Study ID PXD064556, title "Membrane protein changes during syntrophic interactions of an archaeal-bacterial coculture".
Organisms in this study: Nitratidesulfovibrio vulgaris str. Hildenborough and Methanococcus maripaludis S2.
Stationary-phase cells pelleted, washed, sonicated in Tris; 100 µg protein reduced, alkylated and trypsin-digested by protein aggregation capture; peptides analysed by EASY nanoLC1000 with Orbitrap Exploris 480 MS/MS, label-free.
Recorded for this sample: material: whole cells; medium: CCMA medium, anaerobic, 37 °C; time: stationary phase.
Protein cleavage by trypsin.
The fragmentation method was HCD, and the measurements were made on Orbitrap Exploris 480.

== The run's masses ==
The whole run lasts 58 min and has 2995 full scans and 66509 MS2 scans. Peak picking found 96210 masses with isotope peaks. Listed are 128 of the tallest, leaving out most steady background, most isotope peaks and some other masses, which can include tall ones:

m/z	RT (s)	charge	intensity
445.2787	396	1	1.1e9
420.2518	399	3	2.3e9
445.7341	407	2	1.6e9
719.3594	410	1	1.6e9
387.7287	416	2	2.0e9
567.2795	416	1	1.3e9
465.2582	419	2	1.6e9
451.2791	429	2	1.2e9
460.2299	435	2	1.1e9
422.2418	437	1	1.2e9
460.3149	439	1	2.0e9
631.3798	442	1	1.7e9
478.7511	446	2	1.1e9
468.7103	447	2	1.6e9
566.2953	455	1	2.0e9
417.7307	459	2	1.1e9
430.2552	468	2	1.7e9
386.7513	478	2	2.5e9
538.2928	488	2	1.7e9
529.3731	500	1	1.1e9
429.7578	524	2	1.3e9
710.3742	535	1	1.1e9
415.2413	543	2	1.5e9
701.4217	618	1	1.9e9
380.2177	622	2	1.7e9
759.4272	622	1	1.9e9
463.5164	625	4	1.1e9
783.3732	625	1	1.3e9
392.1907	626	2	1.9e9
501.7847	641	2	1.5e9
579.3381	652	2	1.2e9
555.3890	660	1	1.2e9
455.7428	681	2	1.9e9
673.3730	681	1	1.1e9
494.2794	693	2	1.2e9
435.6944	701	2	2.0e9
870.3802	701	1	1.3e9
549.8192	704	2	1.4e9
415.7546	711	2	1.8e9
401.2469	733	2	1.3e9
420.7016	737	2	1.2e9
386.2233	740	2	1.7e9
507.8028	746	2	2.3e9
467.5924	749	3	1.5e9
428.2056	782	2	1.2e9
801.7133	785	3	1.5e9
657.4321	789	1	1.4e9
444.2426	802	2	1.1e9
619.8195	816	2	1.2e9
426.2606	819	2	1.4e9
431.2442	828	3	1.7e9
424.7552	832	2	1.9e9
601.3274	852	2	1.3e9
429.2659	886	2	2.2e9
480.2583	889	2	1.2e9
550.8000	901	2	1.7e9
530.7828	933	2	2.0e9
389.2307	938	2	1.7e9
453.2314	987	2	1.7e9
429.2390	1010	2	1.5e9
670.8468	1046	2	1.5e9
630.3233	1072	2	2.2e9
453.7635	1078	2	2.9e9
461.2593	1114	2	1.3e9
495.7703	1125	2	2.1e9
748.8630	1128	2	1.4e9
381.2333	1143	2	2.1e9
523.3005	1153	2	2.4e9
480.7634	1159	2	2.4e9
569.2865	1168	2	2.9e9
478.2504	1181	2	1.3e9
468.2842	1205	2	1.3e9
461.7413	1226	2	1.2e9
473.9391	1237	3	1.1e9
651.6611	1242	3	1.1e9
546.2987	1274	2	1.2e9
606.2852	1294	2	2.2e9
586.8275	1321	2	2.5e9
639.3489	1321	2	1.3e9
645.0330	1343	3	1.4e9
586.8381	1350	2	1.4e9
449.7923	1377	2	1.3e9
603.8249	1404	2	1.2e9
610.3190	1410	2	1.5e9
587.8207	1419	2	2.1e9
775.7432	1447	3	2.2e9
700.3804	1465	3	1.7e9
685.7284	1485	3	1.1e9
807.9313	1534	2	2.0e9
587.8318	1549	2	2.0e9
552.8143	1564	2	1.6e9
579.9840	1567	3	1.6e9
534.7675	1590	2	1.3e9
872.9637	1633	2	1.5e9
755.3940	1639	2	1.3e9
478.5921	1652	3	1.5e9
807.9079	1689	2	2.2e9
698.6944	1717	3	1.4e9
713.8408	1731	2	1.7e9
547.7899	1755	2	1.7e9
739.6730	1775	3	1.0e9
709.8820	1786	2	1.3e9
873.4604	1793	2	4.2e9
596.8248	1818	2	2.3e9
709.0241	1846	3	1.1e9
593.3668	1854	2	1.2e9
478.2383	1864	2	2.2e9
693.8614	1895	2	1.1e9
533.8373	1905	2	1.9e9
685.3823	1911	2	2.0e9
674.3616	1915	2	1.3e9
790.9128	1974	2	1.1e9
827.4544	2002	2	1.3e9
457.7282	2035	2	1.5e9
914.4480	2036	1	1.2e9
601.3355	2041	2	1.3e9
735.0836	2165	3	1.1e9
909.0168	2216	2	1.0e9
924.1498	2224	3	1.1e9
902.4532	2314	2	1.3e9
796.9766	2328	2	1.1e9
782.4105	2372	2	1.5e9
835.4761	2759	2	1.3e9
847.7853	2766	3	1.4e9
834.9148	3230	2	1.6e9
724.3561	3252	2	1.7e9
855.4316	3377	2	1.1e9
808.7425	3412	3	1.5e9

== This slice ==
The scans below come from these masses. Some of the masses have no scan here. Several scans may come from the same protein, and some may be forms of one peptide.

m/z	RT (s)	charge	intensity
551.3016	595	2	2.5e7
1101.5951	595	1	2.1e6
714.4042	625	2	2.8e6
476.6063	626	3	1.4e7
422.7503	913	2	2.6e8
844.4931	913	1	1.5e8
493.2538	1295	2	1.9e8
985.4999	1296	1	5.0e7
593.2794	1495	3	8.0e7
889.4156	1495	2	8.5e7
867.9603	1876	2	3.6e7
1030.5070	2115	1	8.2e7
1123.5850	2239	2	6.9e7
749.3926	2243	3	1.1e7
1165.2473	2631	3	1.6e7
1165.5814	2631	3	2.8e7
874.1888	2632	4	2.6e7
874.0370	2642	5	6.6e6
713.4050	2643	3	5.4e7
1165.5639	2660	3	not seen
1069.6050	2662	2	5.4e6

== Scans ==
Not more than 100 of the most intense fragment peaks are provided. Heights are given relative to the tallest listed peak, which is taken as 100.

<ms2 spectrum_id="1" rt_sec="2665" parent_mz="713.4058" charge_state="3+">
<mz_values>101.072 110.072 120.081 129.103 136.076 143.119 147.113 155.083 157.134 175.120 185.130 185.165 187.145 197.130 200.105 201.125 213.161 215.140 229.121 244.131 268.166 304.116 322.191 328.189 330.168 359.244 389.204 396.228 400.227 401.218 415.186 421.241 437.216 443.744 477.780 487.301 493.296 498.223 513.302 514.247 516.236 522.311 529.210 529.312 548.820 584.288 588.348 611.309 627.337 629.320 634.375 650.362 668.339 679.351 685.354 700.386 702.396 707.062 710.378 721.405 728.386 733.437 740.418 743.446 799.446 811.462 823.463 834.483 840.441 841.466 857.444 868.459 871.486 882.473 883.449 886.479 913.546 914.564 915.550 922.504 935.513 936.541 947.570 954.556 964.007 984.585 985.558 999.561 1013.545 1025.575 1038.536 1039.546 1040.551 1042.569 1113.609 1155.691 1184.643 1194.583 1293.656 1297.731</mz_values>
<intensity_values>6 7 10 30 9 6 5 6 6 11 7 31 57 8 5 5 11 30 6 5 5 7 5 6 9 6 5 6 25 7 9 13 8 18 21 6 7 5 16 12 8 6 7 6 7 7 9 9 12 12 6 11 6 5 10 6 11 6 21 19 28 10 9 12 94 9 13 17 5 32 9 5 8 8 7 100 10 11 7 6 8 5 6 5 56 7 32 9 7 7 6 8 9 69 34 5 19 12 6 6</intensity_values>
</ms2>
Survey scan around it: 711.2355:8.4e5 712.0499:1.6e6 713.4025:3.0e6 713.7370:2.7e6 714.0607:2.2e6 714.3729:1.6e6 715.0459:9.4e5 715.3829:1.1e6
Best candidate: TLDADLVILAAGVSPNTQLAR, 99%
From: Pyridine nucleotide-disulfide oxidoreductase (DVU_3212, Q726E1, Nitratidesulfovibrio vulgaris)
Peak identities: imm Q at 101.072 | LA-CO internal at 157.134 | y1 at 175.120 | LA internal at 185.130 | LV-CO internal at 185.165 | a2 at 187.145 | b2-H2O at 197.130 | AAG internal at 200.105 | LD-CO internal at 201.125 | LV internal at 213.161 | b2 at 215.140 | LD internal at 229.121 | GVS internal at 244.131 | DLV internal at 328.189 | b3 at 330.168 | y3 at 359.244 | y7²⁺ at 400.227 | LDAD internal at 415.186 | y8²⁺ at 443.744 | y4 at 487.301 | b5-H2O at 498.223 | b5 at 516.236 | y5 at 588.348 | b6-H2O at 611.309 | b6 at 629.320 | y6 at 702.396 | b7-H2O at 710.378 | b7 at 728.386 | y7 at 799.446 | b8-H2O at 823.463 | b8 at 841.466 | y8 at 886.479 | b9-H2O at 936.541 | b9 at 954.556 | y10 at 1042.569 | y11 at 1113.609 | y12 at 1184.643 | y13 at 1297.731

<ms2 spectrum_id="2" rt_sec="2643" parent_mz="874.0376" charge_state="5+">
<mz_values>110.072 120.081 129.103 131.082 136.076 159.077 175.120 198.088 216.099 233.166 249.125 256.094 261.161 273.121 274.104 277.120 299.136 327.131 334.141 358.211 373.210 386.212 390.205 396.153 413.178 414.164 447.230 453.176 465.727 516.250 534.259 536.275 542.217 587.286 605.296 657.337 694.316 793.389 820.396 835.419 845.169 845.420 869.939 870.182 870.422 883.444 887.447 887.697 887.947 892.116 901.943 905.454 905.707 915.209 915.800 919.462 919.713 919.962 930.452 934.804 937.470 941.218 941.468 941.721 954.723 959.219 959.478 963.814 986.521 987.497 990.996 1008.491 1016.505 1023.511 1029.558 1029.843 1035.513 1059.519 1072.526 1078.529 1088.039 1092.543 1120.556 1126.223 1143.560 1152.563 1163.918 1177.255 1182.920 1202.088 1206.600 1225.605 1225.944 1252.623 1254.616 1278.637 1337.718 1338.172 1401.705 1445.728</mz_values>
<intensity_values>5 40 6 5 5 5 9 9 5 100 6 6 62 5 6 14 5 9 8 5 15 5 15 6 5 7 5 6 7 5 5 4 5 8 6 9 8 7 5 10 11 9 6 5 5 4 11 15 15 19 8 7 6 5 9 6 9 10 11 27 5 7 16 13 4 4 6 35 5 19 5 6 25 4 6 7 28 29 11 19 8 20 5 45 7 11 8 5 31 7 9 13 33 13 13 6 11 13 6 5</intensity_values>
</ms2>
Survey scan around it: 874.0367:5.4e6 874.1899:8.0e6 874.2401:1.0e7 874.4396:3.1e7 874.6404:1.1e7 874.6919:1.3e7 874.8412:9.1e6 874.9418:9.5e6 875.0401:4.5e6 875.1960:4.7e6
Best candidate: LFEGSASGAGLTVEGALREGYDAVNVHVEQFDRAHFYPEK, 90%
From: Pyridine nucleotide-disulfide oxidoreductase (DVU_3212, Q726E1, Nitratidesulfovibrio vulgaris)
Peak identities: imm H at 110.072 | imm F at 120.081 | y1-H2O at 129.103 | SA-CO internal at 131.082 | imm Y at 136.076 | SA internal at 159.077 | GSA-H2O internal at 198.088 | GSA internal at 216.099 | a2 at 233.166 | FE-CO internal at 249.125 | EGS-H2O internal at 256.094 | b2 at 261.161 | SGAG internal at 273.121 | EGS internal at 274.104 | FE internal at 277.120 | FEG internal at 334.141 | y3 at 373.210 | b3 at 390.205 | b4 at 447.230 | b5-H2O at 516.250 | b5 at 534.259 | y4 at 536.275 | b6-H2O at 587.286 | b6 at 605.296 | b9 at 820.396 | y14²⁺ at 901.943 | y16²⁺ at 1008.491 | y26³⁺ at 1016.505 | y27³⁺ at 1059.519 | y28³⁺ at 1092.543 | y29³⁺ at 1126.223 | y30³⁺ at 1163.918 | b34³⁺ at 1182.920 | y32³⁺ at 1206.600 | y33³⁺ at 1225.605 | y33³⁺ iso1 at 1225.944 | y34³⁺ at 1254.616

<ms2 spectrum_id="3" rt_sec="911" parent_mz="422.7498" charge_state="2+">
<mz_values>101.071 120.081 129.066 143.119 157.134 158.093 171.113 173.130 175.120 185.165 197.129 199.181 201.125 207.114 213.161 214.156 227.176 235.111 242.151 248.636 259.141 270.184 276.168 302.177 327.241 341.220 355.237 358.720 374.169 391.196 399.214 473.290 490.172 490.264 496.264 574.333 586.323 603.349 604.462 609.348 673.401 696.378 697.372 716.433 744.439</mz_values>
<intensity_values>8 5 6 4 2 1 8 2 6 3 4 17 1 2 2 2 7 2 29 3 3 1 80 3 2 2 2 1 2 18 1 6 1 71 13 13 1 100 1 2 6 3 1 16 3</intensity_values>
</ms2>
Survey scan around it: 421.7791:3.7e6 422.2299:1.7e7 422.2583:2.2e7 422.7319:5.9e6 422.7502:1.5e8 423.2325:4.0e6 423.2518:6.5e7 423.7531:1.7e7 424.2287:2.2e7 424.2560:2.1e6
Best candidate: GAIIVDTR, 99%
From: Pyridine nucleotide-disulfide oxidoreductase (DVU_3212, Q726E1, Nitratidesulfovibrio vulgaris)
Peak identities: a2 at 101.071 | b2 at 129.066 | y1-NH3 at 158.093 | y1 at 175.120 | IV-CO internal at 185.165 | II-CO internal at 199.181 | IV internal at 213.161 | a3 at 214.156 | II internal at 227.176 | b3 at 242.151 | y2-NH3 at 259.141 | y2 at 276.168 | y5²⁺ at 302.177 | a4 at 327.241 | b4 at 355.237 | y6²⁺ at 358.720 | y3-NH3 at 374.169 | y3 at 391.196 | y4 at 490.264 | y5-NH3 at 586.323 | y5 at 603.349 | y6 at 716.433
Probably mixed in: FSLPHSR (2+, m/z 422.23): b2 at 235.111 | y3 at 399.214 | y4 at 496.264 | y5 at 609.348 | y6 at 696.378

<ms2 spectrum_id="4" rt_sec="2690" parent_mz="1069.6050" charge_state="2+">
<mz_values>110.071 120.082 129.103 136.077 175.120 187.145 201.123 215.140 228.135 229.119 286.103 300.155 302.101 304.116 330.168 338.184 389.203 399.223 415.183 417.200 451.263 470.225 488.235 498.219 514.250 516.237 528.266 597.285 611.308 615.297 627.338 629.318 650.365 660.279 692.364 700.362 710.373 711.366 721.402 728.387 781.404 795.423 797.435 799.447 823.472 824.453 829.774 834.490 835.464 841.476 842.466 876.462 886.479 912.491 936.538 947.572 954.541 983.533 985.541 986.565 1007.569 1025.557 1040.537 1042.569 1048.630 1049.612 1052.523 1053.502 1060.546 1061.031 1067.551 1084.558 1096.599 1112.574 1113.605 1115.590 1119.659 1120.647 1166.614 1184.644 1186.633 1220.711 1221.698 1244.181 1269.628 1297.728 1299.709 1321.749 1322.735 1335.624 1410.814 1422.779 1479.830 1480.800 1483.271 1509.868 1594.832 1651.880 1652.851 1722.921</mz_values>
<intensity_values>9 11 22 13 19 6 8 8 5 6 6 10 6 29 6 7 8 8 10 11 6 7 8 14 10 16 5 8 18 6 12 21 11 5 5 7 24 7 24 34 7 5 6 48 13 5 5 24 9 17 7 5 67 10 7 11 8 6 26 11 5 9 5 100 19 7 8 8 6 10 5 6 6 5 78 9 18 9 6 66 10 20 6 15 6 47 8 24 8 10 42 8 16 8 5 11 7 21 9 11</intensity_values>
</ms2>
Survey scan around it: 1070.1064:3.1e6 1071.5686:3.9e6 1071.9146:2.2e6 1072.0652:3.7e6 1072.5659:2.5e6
The same neutral mass as scan 1, at another charge and at about the same time. The peaks in common include that scan's b8, y1, y7, y8, y10, y11, y12 and y13.
Best candidate: TLDADLVILAAGVSPNTQLAR, 99%
From: Pyridine nucleotide-disulfide oxidoreductase (DVU_3212, Q726E1, Nitratidesulfovibrio vulgaris)
Peak identities: y1 at 175.120 | a2 at 187.145 | LD-CO internal at 201.123 | b2 at 215.140 | AGV internal at 228.135 | LD internal at 229.119 | LDA internal at 300.155 | DAD internal at 302.101 | b3 at 330.168 | ADLV internal at 399.223 | LDAD internal at 415.183 | a5 at 488.235 | b5-H2O at 498.219 | b5 at 516.237 | b6-H2O at 611.308 | b6 at 629.318 | b7-H2O at 710.373 | b7 at 728.387 | y7 at 799.447 | b8 at 841.476 | y8 at 886.479 | b9-H2O at 936.538 | y9 at 985.541 | y10 at 1042.569 | y11 at 1113.605 | y12 at 1184.644 | y13 at 1297.728 | b14-H2O at 1321.749 | y14 at 1410.814 | y15 at 1509.868

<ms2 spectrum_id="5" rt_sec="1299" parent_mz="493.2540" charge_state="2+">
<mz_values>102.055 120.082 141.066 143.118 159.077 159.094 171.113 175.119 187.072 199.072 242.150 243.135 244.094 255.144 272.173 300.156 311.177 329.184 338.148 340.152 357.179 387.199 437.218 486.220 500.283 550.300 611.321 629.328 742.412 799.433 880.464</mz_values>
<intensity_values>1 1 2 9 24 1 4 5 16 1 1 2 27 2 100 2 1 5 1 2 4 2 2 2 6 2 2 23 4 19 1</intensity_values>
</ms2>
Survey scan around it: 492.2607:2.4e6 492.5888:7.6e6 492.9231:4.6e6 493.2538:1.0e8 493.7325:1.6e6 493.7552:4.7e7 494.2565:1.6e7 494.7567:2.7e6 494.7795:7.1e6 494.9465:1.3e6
Best candidate: DAGLELDPR, 99%
From: Pyridine nucleotide-disulfide oxidoreductase (DVU_3212, Q726E1, Nitratidesulfovibrio vulgaris)
Peak identities: imm E at 102.055 | GL-CO internal at 143.118 | a2 at 159.077 | GL internal at 171.113 | y1 at 175.119 | b2 at 187.072 | AGL internal at 242.150 | LE internal at 243.135 | b3 at 244.094 | y2-NH3 at 255.144 | y2 at 272.173 | GLE internal at 300.156 | a4 at 329.184 | b4 at 357.179 | y3 at 387.199 | b5 at 486.220 | y4 at 500.283 | y5-H2O at 611.321 | y5 at 629.328 | y6 at 742.412 | y7 at 799.433

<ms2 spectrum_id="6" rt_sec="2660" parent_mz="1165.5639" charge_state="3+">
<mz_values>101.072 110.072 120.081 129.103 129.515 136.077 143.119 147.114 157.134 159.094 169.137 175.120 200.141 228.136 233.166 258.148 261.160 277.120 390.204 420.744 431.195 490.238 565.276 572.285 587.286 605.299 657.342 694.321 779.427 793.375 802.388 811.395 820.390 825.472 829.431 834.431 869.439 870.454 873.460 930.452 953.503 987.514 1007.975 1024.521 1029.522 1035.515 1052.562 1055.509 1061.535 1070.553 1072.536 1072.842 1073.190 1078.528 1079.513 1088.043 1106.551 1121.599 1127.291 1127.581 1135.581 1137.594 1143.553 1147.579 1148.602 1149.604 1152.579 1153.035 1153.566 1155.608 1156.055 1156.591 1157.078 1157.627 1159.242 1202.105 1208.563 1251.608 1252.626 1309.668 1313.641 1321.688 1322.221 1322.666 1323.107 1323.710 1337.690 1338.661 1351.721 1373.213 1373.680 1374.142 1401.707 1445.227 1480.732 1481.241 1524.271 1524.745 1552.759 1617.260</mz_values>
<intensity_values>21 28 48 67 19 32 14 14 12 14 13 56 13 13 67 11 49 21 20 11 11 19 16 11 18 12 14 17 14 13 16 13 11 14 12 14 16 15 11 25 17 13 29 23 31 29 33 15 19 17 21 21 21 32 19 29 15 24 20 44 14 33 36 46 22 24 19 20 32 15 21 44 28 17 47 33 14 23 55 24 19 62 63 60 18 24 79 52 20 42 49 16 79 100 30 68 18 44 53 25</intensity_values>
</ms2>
Best candidate: LFEGSASGAGLTVEGALREGYDAVNVHVEQFDR with an M+1 precursor, 90%
From: Pyridine nucleotide-disulfide oxidoreductase (DVU_3212, Q726E1, Nitratidesulfovibrio vulgaris)
Peak identities: imm Q at 101.072 | imm H at 110.072 | imm F at 120.081 | imm Y at 136.077 | y1 at 175.120 | a2 at 233.166 | b2 at 261.160 | FE internal at 277.120 | b3 at 390.204 | y4 at 565.276 | y9²⁺ at 572.285 | b6-H2O at 587.286 | b6 at 605.299 | y11²⁺ at 657.342 | y5 at 694.321 | y6 at 793.375 | b9-H2O at 802.388 | b9 at 820.390 | y7 at 930.452 | b21-H2O²⁺ at 1024.521 | y8 at 1029.522 | y30³⁺ at 1035.515 | y31³⁺ at 1078.528 | y19-NH3²⁺ at 1079.513 | y19²⁺ at 1088.043 | y9 at 1143.553 | y20²⁺ at 1152.579 | prec-H2O³⁺ at 1159.242 | y21²⁺ at 1202.105 | y22²⁺ at 1252.626 | y11 at 1313.641 | y24²⁺ at 1337.690 | y25²⁺ at 1373.213 | y26²⁺ at 1401.707 | y27²⁺ at 1445.227 | y28²⁺ at 1480.732 | y28²⁺ iso1 at 1481.241 | y29²⁺ at 1524.271 | y30²⁺ at 1552.759 | y31²⁺ at 1617.260

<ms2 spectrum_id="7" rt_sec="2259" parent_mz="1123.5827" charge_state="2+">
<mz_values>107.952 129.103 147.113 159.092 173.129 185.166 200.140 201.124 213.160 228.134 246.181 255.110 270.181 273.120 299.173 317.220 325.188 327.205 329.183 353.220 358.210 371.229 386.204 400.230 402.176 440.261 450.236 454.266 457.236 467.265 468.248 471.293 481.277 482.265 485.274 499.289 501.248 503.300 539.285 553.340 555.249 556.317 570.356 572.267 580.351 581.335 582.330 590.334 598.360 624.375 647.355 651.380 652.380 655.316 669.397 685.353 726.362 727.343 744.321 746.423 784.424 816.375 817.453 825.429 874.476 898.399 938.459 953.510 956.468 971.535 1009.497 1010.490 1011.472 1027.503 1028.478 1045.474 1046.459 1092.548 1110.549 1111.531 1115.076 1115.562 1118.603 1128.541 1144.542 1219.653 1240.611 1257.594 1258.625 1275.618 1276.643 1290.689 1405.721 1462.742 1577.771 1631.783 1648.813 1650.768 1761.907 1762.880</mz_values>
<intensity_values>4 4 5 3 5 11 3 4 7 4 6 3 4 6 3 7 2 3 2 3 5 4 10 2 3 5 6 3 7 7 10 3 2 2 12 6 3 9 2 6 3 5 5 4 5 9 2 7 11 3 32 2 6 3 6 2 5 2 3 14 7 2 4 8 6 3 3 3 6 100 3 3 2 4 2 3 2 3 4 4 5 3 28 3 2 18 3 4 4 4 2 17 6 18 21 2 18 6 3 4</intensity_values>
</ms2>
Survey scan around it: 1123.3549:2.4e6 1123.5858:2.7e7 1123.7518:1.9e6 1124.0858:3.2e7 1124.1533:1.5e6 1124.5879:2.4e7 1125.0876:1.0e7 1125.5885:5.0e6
Best candidate: VIGTNLADGDATFPGAVGSWAVK, 99%
From: Pyridine nucleotide-disulfide oxidoreductase (DVU_3212, Q726E1, Nitratidesulfovibrio vulgaris)
Peak identities: y1-H2O at 129.103 | y1 at 147.113 | imm W at 159.092 | a2 at 185.166 | NL-CO internal at 200.140 | b2 at 213.160 | NL internal at 228.134 | y2 at 246.181 | GTN-H2O internal at 255.110 | b3 at 270.181 | GTN internal at 273.120 | NLA internal at 299.173 | y3 at 317.220 | PGAV internal at 325.188 | TNL internal at 329.183 | b4-H2O at 353.220 | b4 at 371.229 | IGTN internal at 386.204 | GSWA internal at 402.176 | b5-H2O at 467.265 | b5-NH3 at 468.248 | b5 at 485.274 | y4 at 503.300 | b6-H2O at 580.351 | b6-NH3 at 581.335 | y5 at 590.334 | b6 at 598.360 | y6 at 647.355 | b7-H2O at 651.380 | b7 at 669.397 | y7 at 746.423 | b8 at 784.424 | y8 at 817.453 | y9 at 874.476 | y19²⁺ at 938.459 | y10-H2O at 953.510 | b10 at 956.468 | y10 at 971.535 | b11-H2O at 1009.497 | b11-NH3 at 1010.490 | b11 at 1027.503 | b12-H2O at 1110.549 | b12-NH3 at 1111.531 | prec-NH3²⁺ at 1115.076 | y11 at 1118.603 | b12 at 1128.541 | y12 at 1219.653 | b13 at 1275.618 | y13 at 1290.689 | y14 at 1405.721 | y15 at 1462.742 | y16 at 1577.771 | y17-NH3 at 1631.783 | y17 at 1648.813 | y18 at 1761.907

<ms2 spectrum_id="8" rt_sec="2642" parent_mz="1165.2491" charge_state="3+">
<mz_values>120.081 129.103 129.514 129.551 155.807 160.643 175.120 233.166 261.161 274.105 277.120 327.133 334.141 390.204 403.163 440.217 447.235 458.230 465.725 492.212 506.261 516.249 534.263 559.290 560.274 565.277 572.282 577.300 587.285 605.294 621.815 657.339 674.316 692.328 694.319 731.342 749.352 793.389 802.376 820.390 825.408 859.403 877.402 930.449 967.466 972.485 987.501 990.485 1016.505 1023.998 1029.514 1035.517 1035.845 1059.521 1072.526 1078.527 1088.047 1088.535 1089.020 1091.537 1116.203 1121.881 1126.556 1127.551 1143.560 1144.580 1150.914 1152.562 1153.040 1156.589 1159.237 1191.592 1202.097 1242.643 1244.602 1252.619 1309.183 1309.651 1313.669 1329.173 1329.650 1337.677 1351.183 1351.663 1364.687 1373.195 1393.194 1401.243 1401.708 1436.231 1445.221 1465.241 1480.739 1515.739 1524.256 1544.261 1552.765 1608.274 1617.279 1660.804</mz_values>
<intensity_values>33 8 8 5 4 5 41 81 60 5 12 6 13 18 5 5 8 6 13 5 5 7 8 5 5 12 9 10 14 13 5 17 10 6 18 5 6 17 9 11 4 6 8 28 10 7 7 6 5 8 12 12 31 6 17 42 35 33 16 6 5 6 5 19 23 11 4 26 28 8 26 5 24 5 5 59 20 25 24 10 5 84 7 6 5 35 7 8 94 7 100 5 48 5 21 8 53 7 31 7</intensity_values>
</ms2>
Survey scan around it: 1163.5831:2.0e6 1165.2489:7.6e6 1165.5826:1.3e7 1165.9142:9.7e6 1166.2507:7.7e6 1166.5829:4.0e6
Against scan 2, the neutral mass is about 872.43 Da lighter. Recurring here: scan 2's b2, b3, b5, b6 and b9. Shifted by that mass, divided by the ion's charge: scan 2's y14²⁺ to 465.725 (y7²⁺ here), y16²⁺ to 572.282 (y9²⁺ here).
Best candidate: LFEGSASGAGLTVEGALREGYDAVNVHVEQFDR, 99%
From: Pyridine nucleotide-disulfide oxidoreductase (DVU_3212, Q726E1, Nitratidesulfovibrio vulgaris)
Peak identities: imm F at 120.081 | y1 at 175.120 | a2 at 233.166 | b2 at 261.161 | EGS internal at 274.105 | FE internal at 277.120 | FEG internal at 334.141 | b3 at 390.204 | y7²⁺ at 465.725 | y8-H2O²⁺ at 506.261 | b5-H2O at 516.249 | b5 at 534.263 | y4 at 565.277 | y9²⁺ at 572.282 | a6 at 577.300 | b6-H2O at 587.285 | b6 at 605.294 | y10²⁺ at 621.815 | y11²⁺ at 657.339 | b7-H2O at 674.316 | b7 at 692.328 | y5 at 694.319 | b8-H2O at 731.342 | b8 at 749.352 | y6 at 793.389 | b9-H2O at 802.376 | b9 at 820.390 | b10-H2O at 859.403 | b10 at 877.402 | y7 at 930.449 | y16²⁺ at 967.466 | b11-H2O at 972.485 | b11 at 990.485 | y17²⁺ at 1023.998 | y8 at 1029.514 | y30³⁺ at 1035.517 | y30³⁺ iso1 at 1035.845 | y18²⁺ at 1059.521 | y31³⁺ at 1078.527 | y19²⁺ at 1088.047 | b12 at 1091.537 | b23²⁺ at 1126.556 | y32³⁺ at 1127.551 | y9 at 1143.560 | y20²⁺ at 1152.562 | prec-H2O³⁺ at 1159.237 | y21²⁺ at 1202.097 | y10 at 1242.643 | y22²⁺ at 1252.619 | y11 at 1313.669 | y24-NH3²⁺ at 1329.173 | y24²⁺ at 1337.677 | b27²⁺ at 1351.183 | y25-NH3²⁺ at 1364.687 | y25²⁺ at 1373.195 | y26-NH3²⁺ at 1393.194 | y26²⁺ at 1401.708 | y27-H2O²⁺ at 1436.231 | y27²⁺ at 1445.221 | b29²⁺ at 1465.241 | y28²⁺ at 1480.739 | y29-NH3²⁺ at 1515.739 | y29²⁺ at 1524.256 | y30-NH3²⁺ at 1544.261 | y30²⁺ at 1552.765 | y31-H2O²⁺ at 1608.274 | y31²⁺ at 1617.279

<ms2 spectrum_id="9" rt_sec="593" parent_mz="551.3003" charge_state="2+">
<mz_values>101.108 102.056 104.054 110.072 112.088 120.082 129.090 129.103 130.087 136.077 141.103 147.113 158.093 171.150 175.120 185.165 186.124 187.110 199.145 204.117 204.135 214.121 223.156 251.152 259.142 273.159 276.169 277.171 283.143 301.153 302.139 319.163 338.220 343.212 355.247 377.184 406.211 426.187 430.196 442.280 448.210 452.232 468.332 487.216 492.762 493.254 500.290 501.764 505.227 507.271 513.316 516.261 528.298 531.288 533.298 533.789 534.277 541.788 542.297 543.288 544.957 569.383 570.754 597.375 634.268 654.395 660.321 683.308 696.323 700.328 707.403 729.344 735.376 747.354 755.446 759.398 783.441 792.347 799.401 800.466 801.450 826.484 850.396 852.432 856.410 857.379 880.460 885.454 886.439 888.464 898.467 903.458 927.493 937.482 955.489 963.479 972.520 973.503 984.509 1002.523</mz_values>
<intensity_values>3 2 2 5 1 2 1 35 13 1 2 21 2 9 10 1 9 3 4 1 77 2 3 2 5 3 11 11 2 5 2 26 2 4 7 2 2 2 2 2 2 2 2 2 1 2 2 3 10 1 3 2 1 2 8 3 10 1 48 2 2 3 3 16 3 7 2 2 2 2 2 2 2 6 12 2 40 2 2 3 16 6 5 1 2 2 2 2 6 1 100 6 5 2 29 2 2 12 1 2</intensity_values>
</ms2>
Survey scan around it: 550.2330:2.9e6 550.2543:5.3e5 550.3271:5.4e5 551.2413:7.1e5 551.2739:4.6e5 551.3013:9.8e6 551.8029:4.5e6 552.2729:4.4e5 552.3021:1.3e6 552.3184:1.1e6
Best candidate: VVRLEGEN[+0.9840]GK, 99%
From: Pyridine nucleotide-disulfide oxidoreductase (DVU_3212, Q726E1, Nitratidesulfovibrio vulgaris)
Peak identities: imm K at 101.108 | imm E at 102.056 | imm R-NH3 at 112.088 | y1-H2O at 129.103 | y1-NH3 at 130.087 | y1 at 147.113 | a2 at 171.150 | y2-H2O at 186.124 | y2-NH3 at 187.110 | b2 at 199.145 | y2 at 204.135 | y3-H2O at 301.153 | y3-NH3 at 302.139 | y3 at 319.163 | b3-NH3 at 338.220 | b3 at 355.247 | y4-H2O at 430.196 | y4 at 448.210 | y8²⁺ at 452.232 | b4 at 468.332 | y5-H2O at 487.216 | y9-H2O²⁺ at 492.762 | y9-NH3²⁺ at 493.254 | y9²⁺ at 501.764 | y5 at 505.227 | prec-H2O²⁺ at 542.297 | a5 at 569.383 | b5 at 597.375 | y6 at 634.268 | b6 at 654.395 | y7-H2O at 729.344 | y7 at 747.354 | a7 at 755.446 | b7 at 783.441 | b8-H2O at 880.460 | y8-H2O at 885.454 | y8-NH3 at 886.439 | b8 at 898.467 | y8 at 903.458 | a9 at 927.493 | b9-H2O at 937.482 | b9 at 955.489 | y9-H2O at 984.509 | y9 at 1002.523

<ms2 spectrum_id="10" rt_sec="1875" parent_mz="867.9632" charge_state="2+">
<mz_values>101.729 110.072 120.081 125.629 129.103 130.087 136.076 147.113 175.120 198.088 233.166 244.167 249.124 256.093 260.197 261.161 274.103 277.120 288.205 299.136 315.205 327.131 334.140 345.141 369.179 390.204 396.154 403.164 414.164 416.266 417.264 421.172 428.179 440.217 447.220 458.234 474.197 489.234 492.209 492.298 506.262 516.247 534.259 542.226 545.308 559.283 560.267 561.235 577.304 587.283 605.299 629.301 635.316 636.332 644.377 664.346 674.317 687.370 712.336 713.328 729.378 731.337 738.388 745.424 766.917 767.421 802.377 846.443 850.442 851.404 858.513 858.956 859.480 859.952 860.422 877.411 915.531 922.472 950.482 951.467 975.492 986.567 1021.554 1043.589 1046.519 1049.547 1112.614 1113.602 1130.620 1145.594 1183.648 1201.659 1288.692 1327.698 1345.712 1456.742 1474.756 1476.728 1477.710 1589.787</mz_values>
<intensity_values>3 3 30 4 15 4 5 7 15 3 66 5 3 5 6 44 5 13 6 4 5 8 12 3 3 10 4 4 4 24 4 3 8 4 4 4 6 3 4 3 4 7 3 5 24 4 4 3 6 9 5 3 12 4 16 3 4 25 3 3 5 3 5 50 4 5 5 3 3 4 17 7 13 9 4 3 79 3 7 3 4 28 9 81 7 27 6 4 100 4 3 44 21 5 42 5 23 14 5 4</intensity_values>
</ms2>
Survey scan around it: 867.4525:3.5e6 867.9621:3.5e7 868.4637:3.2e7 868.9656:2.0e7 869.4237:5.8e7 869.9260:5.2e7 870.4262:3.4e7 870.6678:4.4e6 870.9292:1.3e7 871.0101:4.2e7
Against scan 8, the neutral mass is about 1758.81 Da lighter. The peaks in common include scan 8's b2, b3, b5, b6, b10 and y1.
Best candidate: LFEGSASGAGLTVEGALR, 99%
From: Pyridine nucleotide-disulfide oxidoreductase (DVU_3212, Q726E1, Nitratidesulfovibrio vulgaris)
Peak identities: imm F at 120.081 | y1 at 175.120 | a2 at 233.166 | FE-CO internal at 249.124 | EGS-H2O internal at 256.093 | b2 at 261.161 | EGS internal at 274.103 | FE internal at 277.120 | y2 at 288.205 | FEG internal at 334.140 | EGSA internal at 345.141 | b3 at 390.204 | y4 at 416.266 | FEGS internal at 421.172 | a5 at 506.262 | b5-H2O at 516.247 | b5 at 534.259 | y5 at 545.308 | a6 at 577.304 | b6-H2O at 587.283 | b6 at 605.299 | y14-NH3²⁺ at 636.332 | y6 at 644.377 | b7-H2O at 674.317 | b8-H2O at 731.337 | y7 at 745.424 | b9-H2O at 802.377 | y8 at 858.513 | prec-H2O²⁺ at 858.956 | b10 at 877.411 | y9 at 915.531 | y10 at 986.567 | y11 at 1043.589 | y12-H2O at 1112.614 | y12-NH3 at 1113.602 | y12 at 1130.620 | y13-H2O at 1183.648 | y13 at 1201.659 | y14 at 1288.692 | y15-H2O at 1327.698 | y15 at 1345.712 | y16-H2O at 1456.742 | y16 at 1474.756

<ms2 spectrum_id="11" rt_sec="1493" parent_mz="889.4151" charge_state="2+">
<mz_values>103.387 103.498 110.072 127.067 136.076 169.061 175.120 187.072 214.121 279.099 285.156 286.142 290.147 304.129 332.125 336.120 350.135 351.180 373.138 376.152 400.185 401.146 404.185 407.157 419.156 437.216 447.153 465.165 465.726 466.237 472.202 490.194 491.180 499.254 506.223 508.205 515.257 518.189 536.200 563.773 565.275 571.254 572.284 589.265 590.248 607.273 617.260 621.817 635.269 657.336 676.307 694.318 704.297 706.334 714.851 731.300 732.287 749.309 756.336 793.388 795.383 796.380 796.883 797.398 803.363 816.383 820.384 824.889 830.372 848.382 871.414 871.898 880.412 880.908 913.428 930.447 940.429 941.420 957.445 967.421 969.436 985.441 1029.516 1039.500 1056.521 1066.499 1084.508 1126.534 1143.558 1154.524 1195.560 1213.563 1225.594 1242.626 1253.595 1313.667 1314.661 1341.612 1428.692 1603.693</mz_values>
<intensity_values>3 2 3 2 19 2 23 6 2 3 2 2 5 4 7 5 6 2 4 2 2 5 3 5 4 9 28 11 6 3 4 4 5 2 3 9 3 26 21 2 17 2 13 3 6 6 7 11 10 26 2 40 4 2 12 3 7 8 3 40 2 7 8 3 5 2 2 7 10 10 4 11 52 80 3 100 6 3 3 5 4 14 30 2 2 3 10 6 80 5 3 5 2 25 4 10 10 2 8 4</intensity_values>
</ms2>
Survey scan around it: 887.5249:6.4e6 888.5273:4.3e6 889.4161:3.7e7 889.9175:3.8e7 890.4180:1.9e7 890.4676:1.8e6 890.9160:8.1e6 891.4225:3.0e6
Compared with scan 8, the neutral mass is about 1715.91 Da lighter. The peaks in common include that scan's y7²⁺, y8, y9, y9²⁺, y10, y10²⁺, y11 and y11²⁺.
Best candidate: EGYDAVNVHVEQFDR, 99%
From: Pyridine nucleotide-disulfide oxidoreductase (DVU_3212, Q726E1, Nitratidesulfovibrio vulgaris)
Peak identities: imm H at 110.072 | imm Y at 136.076 | b2-H2O at 169.061 | y1 at 175.120 | b2 at 187.072 | VN internal at 214.121 | YD internal at 279.099 | AVN internal at 285.156 | DAV internal at 286.142 | y2 at 290.147 | b3-H2O at 332.125 | GYD internal at 336.120 | b3 at 350.135 | NVH internal at 351.180 | DAVN internal at 400.185 | GYDA internal at 407.157 | y3 at 437.216 | b4-H2O at 447.153 | b4 at 465.165 | y7²⁺ at 465.726 | a5 at 508.205 | y8²⁺ at 515.257 | b5-H2O at 518.189 | b5 at 536.200 | y9-NH3²⁺ at 563.773 | y4 at 565.275 | y9²⁺ at 572.284 | a6 at 607.273 | b6-H2O at 617.260 | y10²⁺ at 621.817 | b6 at 635.269 | y11²⁺ at 657.336 | y5-H2O at 676.307 | y5 at 694.318 | y12-NH3²⁺ at 706.334 | y12²⁺ at 714.851 | b7-H2O at 731.300 | b7-NH3 at 732.287 | b7 at 749.309 | y6 at 793.388 | y13²⁺ at 796.380 | y13²⁺ iso1 at 796.883 | y14-NH3²⁺ at 816.383 | a8 at 820.384 | y14²⁺ at 824.889 | b8-H2O at 830.372 | b8 at 848.382 | prec-H2O²⁺ at 880.412 | prec-NH3²⁺ at 880.908 | y7 at 930.447 | a9 at 957.445 | b9-H2O at 967.421 | b9 at 985.441 | y8 at 1029.516 | a10 at 1056.521 | b10-H2O at 1066.499 | b10 at 1084.508 | y9-NH3 at 1126.534 | y9 at 1143.558 | b11 at 1213.563 | y10-NH3 at 1225.594 | y10 at 1242.626 | y11 at 1313.667 | y11 iso1 at 1314.661 | b12 at 1341.612 | y12 at 1428.692

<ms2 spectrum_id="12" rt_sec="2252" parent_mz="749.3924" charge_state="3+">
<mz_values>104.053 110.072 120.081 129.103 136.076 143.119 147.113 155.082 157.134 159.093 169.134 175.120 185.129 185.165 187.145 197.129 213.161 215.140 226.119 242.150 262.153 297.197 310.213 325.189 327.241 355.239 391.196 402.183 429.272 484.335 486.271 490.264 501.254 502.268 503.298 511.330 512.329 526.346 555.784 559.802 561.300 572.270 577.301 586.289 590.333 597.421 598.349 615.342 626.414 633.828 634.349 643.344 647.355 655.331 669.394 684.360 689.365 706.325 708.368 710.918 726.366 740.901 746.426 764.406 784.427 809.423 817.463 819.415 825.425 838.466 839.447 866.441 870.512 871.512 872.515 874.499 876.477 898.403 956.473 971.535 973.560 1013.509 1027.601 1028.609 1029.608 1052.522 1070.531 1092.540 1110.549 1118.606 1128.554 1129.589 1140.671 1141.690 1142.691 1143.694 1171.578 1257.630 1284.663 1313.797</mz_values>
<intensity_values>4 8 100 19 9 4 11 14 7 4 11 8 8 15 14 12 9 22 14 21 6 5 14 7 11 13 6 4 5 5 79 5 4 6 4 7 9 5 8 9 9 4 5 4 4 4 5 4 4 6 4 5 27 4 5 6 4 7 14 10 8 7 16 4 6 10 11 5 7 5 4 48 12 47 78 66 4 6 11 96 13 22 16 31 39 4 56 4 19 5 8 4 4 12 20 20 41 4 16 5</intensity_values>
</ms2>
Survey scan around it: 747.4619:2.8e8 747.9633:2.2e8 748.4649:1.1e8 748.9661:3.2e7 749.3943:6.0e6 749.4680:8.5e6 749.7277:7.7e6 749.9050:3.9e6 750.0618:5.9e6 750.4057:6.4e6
The same neutral mass as scan 7, at another charge and at about the same time. The peaks in common include scan 7's y1, y4, y5, y6, y7, y8, y10 and y11.
Best candidate: VIGTNLADGDATFPGAVGSWAVK, 99%
From: Pyridine nucleotide-disulfide oxidoreductase (DVU_3212, Q726E1, Nitratidesulfovibrio vulgaris)
Peak identities: imm F at 120.081 | y1-H2O at 129.103 | y1 at 147.113 | imm W at 159.093 | a2 at 185.165 | b2 at 213.161 | PGA internal at 226.119 | PGAV internal at 325.189 | y10²⁺ at 486.271 | y4 at 503.298 | y11²⁺ at 559.802 | y5 at 590.333 | y6 at 647.355 | b7 at 669.394 | y7 at 746.426 | b8 at 784.427 | y8 at 817.463 | b10 at 956.473 | y10 at 971.535 | b12-H2O at 1110.549 | y11 at 1118.606 | b12 at 1128.554 | b13-H2O at 1257.630
Probably mixed in: LTLTGFGTFAVESR (2+, m/z 749.90): y1 at 175.120 | b2 at 215.140 | y2 at 262.153 | y3 at 391.196 | b4 at 429.272 | y4 at 490.264 | y5 at 561.300 | y6 at 708.368 | y7 at 809.423 | y8 at 866.441 | y9 at 1013.509 | y10 at 1070.531 | y11 at 1171.578 | y12 at 1284.663

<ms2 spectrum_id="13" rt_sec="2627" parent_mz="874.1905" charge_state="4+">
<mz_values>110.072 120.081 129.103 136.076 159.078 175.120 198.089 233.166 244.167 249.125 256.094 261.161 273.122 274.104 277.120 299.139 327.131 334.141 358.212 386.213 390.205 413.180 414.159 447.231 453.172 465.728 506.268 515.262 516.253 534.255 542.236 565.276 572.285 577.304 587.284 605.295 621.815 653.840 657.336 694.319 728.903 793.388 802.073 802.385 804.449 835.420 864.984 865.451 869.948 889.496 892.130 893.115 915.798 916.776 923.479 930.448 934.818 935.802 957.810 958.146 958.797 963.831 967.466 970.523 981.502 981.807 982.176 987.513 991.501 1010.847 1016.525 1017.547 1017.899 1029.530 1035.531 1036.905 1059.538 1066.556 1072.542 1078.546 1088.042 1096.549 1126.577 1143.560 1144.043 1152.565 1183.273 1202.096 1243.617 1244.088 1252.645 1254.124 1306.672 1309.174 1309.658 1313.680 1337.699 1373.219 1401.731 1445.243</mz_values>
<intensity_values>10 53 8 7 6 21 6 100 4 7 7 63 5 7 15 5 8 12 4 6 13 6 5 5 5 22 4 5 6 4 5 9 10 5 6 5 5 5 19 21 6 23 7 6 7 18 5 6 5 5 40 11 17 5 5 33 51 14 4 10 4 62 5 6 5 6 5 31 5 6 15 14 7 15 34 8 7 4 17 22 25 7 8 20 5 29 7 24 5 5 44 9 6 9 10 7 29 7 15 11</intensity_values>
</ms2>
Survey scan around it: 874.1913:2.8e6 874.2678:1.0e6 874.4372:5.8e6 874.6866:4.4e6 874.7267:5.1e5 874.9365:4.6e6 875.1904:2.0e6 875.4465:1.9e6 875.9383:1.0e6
The same neutral mass as scan 8, at another charge and at about the same time. Shared peaks include scan 8's y10²⁺, y11, y11²⁺, y16²⁺, y18²⁺, y19²⁺, y20²⁺ and y21²⁺.
Best candidate: LFEGSASGAGLTVEGALREGYDAVNVHVEQFDR, 99%
From: Pyridine nucleotide-disulfide oxidoreductase (DVU_3212, Q726E1, Nitratidesulfovibrio vulgaris)
Peak identities: imm H at 110.072 | imm F at 120.081 | imm Y at 136.076 | SA internal at 159.078 | y1 at 175.120 | a2 at 233.166 | FE-CO internal at 249.125 | EGS-H2O internal at 256.094 | b2 at 261.161 | y2-NH3 at 273.122 | EGS internal at 274.104 | FE internal at 277.120 | FEG internal at 334.141 | b3 at 390.205 | b4 at 447.231 | y7²⁺ at 465.728 | a5 at 506.268 | y8²⁺ at 515.262 | b5-H2O at 516.253 | b5 at 534.255 | y4 at 565.276 | y9²⁺ at 572.285 | a6 at 577.304 | b6-H2O at 587.284 | b6 at 605.295 | y10²⁺ at 621.815 | y11²⁺ at 657.336 | y5 at 694.319 | y6 at 793.388 | b9-H2O at 802.385 | y22³⁺ at 835.420 | y25³⁺ at 915.798 | b19²⁺ at 923.479 | y7 at 930.448 | y16²⁺ at 967.466 | y18²⁺ at 1059.538 | y19²⁺ at 1088.042 | y9 at 1143.560 | y20-NH3²⁺ at 1144.043 | y20²⁺ at 1152.565 | y21²⁺ at 1202.096 | y22-H2O²⁺ at 1243.617 | y23²⁺ at 1309.174 | y11 at 1313.680

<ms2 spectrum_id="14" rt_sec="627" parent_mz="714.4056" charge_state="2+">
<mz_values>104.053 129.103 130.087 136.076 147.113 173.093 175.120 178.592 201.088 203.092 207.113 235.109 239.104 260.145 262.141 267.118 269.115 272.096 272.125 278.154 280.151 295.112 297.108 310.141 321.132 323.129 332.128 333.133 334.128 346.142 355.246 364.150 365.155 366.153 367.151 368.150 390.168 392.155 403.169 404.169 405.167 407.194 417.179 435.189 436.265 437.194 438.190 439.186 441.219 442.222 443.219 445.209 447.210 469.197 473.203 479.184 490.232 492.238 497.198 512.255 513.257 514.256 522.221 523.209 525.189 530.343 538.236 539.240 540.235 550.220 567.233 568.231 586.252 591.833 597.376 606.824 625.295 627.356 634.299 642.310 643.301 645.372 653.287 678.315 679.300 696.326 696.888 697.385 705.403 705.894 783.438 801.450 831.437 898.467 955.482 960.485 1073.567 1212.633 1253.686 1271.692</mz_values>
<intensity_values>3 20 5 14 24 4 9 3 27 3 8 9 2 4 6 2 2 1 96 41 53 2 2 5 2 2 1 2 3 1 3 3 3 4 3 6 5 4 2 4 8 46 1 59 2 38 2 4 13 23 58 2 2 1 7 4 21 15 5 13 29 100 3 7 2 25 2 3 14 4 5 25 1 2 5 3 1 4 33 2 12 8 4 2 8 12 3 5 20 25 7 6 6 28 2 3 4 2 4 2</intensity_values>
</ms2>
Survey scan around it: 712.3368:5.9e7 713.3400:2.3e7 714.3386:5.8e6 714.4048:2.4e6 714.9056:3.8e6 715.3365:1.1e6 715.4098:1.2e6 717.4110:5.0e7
Compared with scan 9, the neutral mass is about 326.21 Da heavier. The peaks in common include scan 9's b3, b5, b7, b8 and b9. Shifted by that mass: scan 9's y2 to 530.343 (y5 here), y3 to 645.372 (y6 here), y5 to 831.437 (y8 here), y6 to 960.485 (y9 here), y7 to 1073.567 (y10 here).
Best candidate: VVRLEGEN[+0.9840]GKVAR, 85%; other, 15%
From: Pyridine nucleotide-disulfide oxidoreductase (DVU_3212, Q726E1, Nitratidesulfovibrio vulgaris)
Peak identities: y1 at 175.120 | b3 at 355.246 | b8-NH3²⁺ at 441.219 | y5 at 530.343 | b11²⁺ at 591.833 | b5 at 597.376 | y11-NH3²⁺ at 606.824 | b12²⁺ at 627.356 | y6 at 645.372 | prec-H2O²⁺ at 705.403 | prec-NH3²⁺ at 705.894 | b7 at 783.438 | y8 at 831.437 | b8 at 898.467 | b9 at 955.482 | y9 at 960.485 | y10 at 1073.567 | y11-NH3 at 1212.633 | b12 at 1253.686

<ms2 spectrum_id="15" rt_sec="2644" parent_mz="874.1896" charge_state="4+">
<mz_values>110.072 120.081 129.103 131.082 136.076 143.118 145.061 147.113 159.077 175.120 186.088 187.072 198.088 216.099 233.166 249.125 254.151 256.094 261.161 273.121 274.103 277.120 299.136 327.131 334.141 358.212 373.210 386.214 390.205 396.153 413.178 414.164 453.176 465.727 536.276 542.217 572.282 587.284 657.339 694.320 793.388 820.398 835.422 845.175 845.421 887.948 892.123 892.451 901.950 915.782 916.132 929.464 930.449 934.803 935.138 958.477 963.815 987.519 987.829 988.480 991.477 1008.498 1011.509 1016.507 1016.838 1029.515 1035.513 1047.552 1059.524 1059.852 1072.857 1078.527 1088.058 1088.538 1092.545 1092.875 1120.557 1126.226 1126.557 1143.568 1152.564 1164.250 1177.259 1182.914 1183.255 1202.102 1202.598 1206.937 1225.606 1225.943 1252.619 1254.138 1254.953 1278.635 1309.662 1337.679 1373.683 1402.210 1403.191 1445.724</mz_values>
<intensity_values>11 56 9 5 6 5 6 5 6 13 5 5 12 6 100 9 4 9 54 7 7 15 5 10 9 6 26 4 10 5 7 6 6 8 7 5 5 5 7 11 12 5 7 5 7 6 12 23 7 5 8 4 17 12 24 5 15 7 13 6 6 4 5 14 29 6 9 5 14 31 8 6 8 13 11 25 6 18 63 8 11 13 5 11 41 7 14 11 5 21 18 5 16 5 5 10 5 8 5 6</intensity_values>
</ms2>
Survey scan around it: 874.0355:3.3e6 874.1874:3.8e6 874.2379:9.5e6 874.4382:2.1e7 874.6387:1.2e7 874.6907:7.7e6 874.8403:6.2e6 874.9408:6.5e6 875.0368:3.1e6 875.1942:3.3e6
Same precursor as scan 13 and at about the same time. The peaks in common include scan 13's y7²⁺, y9, y9²⁺, y11²⁺, y18²⁺, y20²⁺, y21²⁺ and y22³⁺.
Best candidate: LFEGSASGAGLTVEGALREGYDAVNVHVEQFDR, 99%
From: Pyridine nucleotide-disulfide oxidoreductase (DVU_3212, Q726E1, Nitratidesulfovibrio vulgaris)
Peak identities: imm H at 110.072 | imm F at 120.081 | SA-CO internal at 131.082 | imm Y at 136.076 | GS internal at 145.061 | SA internal at 159.077 | y1 at 175.120 | GAG internal at 186.088 | EG internal at 187.072 | GSA-H2O internal at 198.088 | GSA internal at 216.099 | a2 at 233.166 | FE-CO internal at 249.125 | EGS-H2O internal at 256.094 | b2 at 261.161 | y2-NH3 at 273.121 | EGS internal at 274.103 | FE internal at 277.120 | FEG internal at 334.141 | b3 at 390.205 | y7²⁺ at 465.727 | y9²⁺ at 572.282 | b6-H2O at 587.284 | y11²⁺ at 657.339 | y5 at 694.320 | y6 at 793.388 | b9 at 820.398 | y22³⁺ at 835.422 | y24³⁺ at 892.123 | y24³⁺ iso1 at 892.451 | y7 at 930.449 | y26³⁺ at 934.803 | y26³⁺ iso1 at 935.138 | y27³⁺ at 963.815 | y8-H2O at 1011.509 | y29³⁺ at 1016.507 | y29³⁺ iso1 at 1016.838 | y8 at 1029.515 | y30³⁺ at 1035.513 | y18²⁺ at 1059.524 | y31³⁺ at 1078.527 | b23²⁺ at 1126.557 | y9 at 1143.568 | y20²⁺ at 1152.564 | y21²⁺ at 1202.102 | y21²⁺ iso1 at 1202.598 | y10-NH3 at 1225.606 | y22²⁺ at 1252.619 | y24²⁺ at 1337.679

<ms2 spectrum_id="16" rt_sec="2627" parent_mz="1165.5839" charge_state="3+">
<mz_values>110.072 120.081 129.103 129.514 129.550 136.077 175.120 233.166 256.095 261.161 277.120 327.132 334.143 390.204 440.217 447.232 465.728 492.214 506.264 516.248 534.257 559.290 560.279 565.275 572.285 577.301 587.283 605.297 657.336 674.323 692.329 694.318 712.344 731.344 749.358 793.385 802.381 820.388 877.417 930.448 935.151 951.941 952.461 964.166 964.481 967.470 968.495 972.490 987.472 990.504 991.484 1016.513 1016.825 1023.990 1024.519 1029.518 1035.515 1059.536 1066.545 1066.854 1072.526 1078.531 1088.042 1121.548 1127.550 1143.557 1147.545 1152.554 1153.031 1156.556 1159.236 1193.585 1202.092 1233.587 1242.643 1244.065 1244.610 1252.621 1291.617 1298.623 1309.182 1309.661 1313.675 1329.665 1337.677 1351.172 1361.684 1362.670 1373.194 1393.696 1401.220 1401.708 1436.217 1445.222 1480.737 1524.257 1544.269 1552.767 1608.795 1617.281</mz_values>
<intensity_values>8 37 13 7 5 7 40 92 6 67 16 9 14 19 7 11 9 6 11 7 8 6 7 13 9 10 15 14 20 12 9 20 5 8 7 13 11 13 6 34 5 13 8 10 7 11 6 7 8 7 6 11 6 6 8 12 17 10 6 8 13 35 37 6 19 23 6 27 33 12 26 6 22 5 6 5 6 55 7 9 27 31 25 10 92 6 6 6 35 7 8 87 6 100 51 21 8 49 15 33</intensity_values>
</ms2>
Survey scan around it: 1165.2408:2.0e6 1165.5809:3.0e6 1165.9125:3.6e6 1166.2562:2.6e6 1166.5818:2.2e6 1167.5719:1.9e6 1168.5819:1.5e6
Best candidate: LFEGSASGAGLTVEGALREGYDAVNVHVEQFDR with an M+1 precursor, 99%
From: Pyridine nucleotide-disulfide oxidoreductase (DVU_3212, Q726E1, Nitratidesulfovibrio vulgaris)
Peak identities: imm H at 110.072 | imm F at 120.081 | imm Y at 136.077 | y1 at 175.120 | a2 at 233.166 | b2 at 261.161 | FE internal at 277.120 | FEG internal at 334.143 | b3 at 390.204 | b4 at 447.232 | y7²⁺ at 465.728 | y8-H2O²⁺ at 506.264 | b5-H2O at 516.248 | b5 at 534.257 | y4 at 565.275 | y9²⁺ at 572.285 | a6 at 577.301 | b6-H2O at 587.283 | b6 at 605.297 | y11²⁺ at 657.336 | b7-H2O at 674.323 | b7 at 692.329 | y5 at 694.318 | b8-H2O at 731.344 | b8 at 749.358 | y6 at 793.385 | b9-H2O at 802.381 | b9 at 820.388 | b10 at 877.417 | y7 at 930.448 | y16²⁺ at 967.470 | b11-H2O at 972.490 | b11 at 990.504 | b21-H2O²⁺ at 1024.519 | y8 at 1029.518 | y30³⁺ at 1035.515 | y18²⁺ at 1059.536 | y31³⁺ at 1078.531 | y19²⁺ at 1088.042 | y32³⁺ at 1127.550 | y9 at 1143.557 | y20²⁺ at 1152.554 | prec-H2O³⁺ at 1159.236 | y21-NH3²⁺ at 1193.585 | y21²⁺ at 1202.092 | y10 at 1242.643 | y22²⁺ at 1252.621 | y23²⁺ at 1309.182 | y11 at 1313.675 | y24²⁺ at 1337.677 | b27²⁺ at 1351.172 | y25²⁺ at 1373.194 | y26²⁺ at 1401.708 | y27-H2O²⁺ at 1436.217 | y27²⁺ at 1445.222 | y28²⁺ at 1480.737 | y29²⁺ at 1524.257 | y30-NH3²⁺ at 1544.269 | y30²⁺ at 1552.767 | y31-NH3²⁺ at 1608.795 | y31²⁺ at 1617.281

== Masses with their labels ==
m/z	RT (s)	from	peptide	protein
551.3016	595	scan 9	VVRLEGEN[+0.9840]GK	Pyridine nucleotide-disulfide oxidoreductase (Q726E1)
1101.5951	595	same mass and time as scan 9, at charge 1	VVRLEGEN[+0.9840]GK	Pyridine nucleotide-disulfide oxidoreductase (Q726E1)
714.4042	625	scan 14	VVRLEGEN[+0.9840]GKVAR	Pyridine nucleotide-disulfide oxidoreductase (Q726E1)
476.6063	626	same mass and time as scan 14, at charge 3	VVRLEGEN[+0.9840]GKVAR	Pyridine nucleotide-disulfide oxidoreductase (Q726E1)
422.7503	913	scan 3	GAIIVDTR	Pyridine nucleotide-disulfide oxidoreductase (Q726E1)
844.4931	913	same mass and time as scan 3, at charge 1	GAIIVDTR	Pyridine nucleotide-disulfide oxidoreductase (Q726E1)
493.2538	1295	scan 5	DAGLELDPR	Pyridine nucleotide-disulfide oxidoreductase (Q726E1)
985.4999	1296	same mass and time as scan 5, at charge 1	DAGLELDPR	Pyridine nucleotide-disulfide oxidoreductase (Q726E1)
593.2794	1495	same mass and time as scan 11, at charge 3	EGYDAVNVHVEQFDR	Pyridine nucleotide-disulfide oxidoreductase (Q726E1)
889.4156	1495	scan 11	EGYDAVNVHVEQFDR	Pyridine nucleotide-disulfide oxidoreductase (Q726E1)
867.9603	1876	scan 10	LFEGSASGAGLTVEGALR	Pyridine nucleotide-disulfide oxidoreductase (Q726E1)
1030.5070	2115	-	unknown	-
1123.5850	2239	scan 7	VIGTNLADGDATFPGAVGSWAVK	Pyridine nucleotide-disulfide oxidoreductase (Q726E1)
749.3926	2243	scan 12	VIGTNLADGDATFPGAVGSWAVK	Pyridine nucleotide-disulfide oxidoreductase (Q726E1)
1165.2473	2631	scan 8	LFEGSASGAGLTVEGALREGYDAVNVHVEQFDR	Pyridine nucleotide-disulfide oxidoreductase (Q726E1)
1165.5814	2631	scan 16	LFEGSASGAGLTVEGALREGYDAVNVHVEQFDR with an M+1 precursor	Pyridine nucleotide-disulfide oxidoreductase (Q726E1)
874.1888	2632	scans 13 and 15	LFEGSASGAGLTVEGALREGYDAVNVHVEQFDR	Pyridine nucleotide-disulfide oxidoreductase (Q726E1)
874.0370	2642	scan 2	LFEGSASGAGLTVEGALREGYDAVNVHVEQFDRAHFYPEK	Pyridine nucleotide-disulfide oxidoreductase (Q726E1)
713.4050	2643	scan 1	TLDADLVILAAGVSPNTQLAR	Pyridine nucleotide-disulfide oxidoreductase (Q726E1)
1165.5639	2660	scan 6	LFEGSASGAGLTVEGALREGYDAVNVHVEQFDR with an M+1 precursor	Pyridine nucleotide-disulfide oxidoreductase (Q726E1)
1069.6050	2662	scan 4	TLDADLVILAAGVSPNTQLAR	Pyridine nucleotide-disulfide oxidoreductase (Q726E1)

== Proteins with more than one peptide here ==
- Scans 1, 2, 3, 4, 5, 6, 7, 8, 9, 10, 11, 12, 13, 14, 15 and 16: 10 peptides of Pyridine nucleotide-disulfide oxidoreductase (DVU_3212, Q726E1, Nitratidesulfovibrio vulgaris). These scans cover residues 224-236, 243-280 and 320-382 of its 569 residues.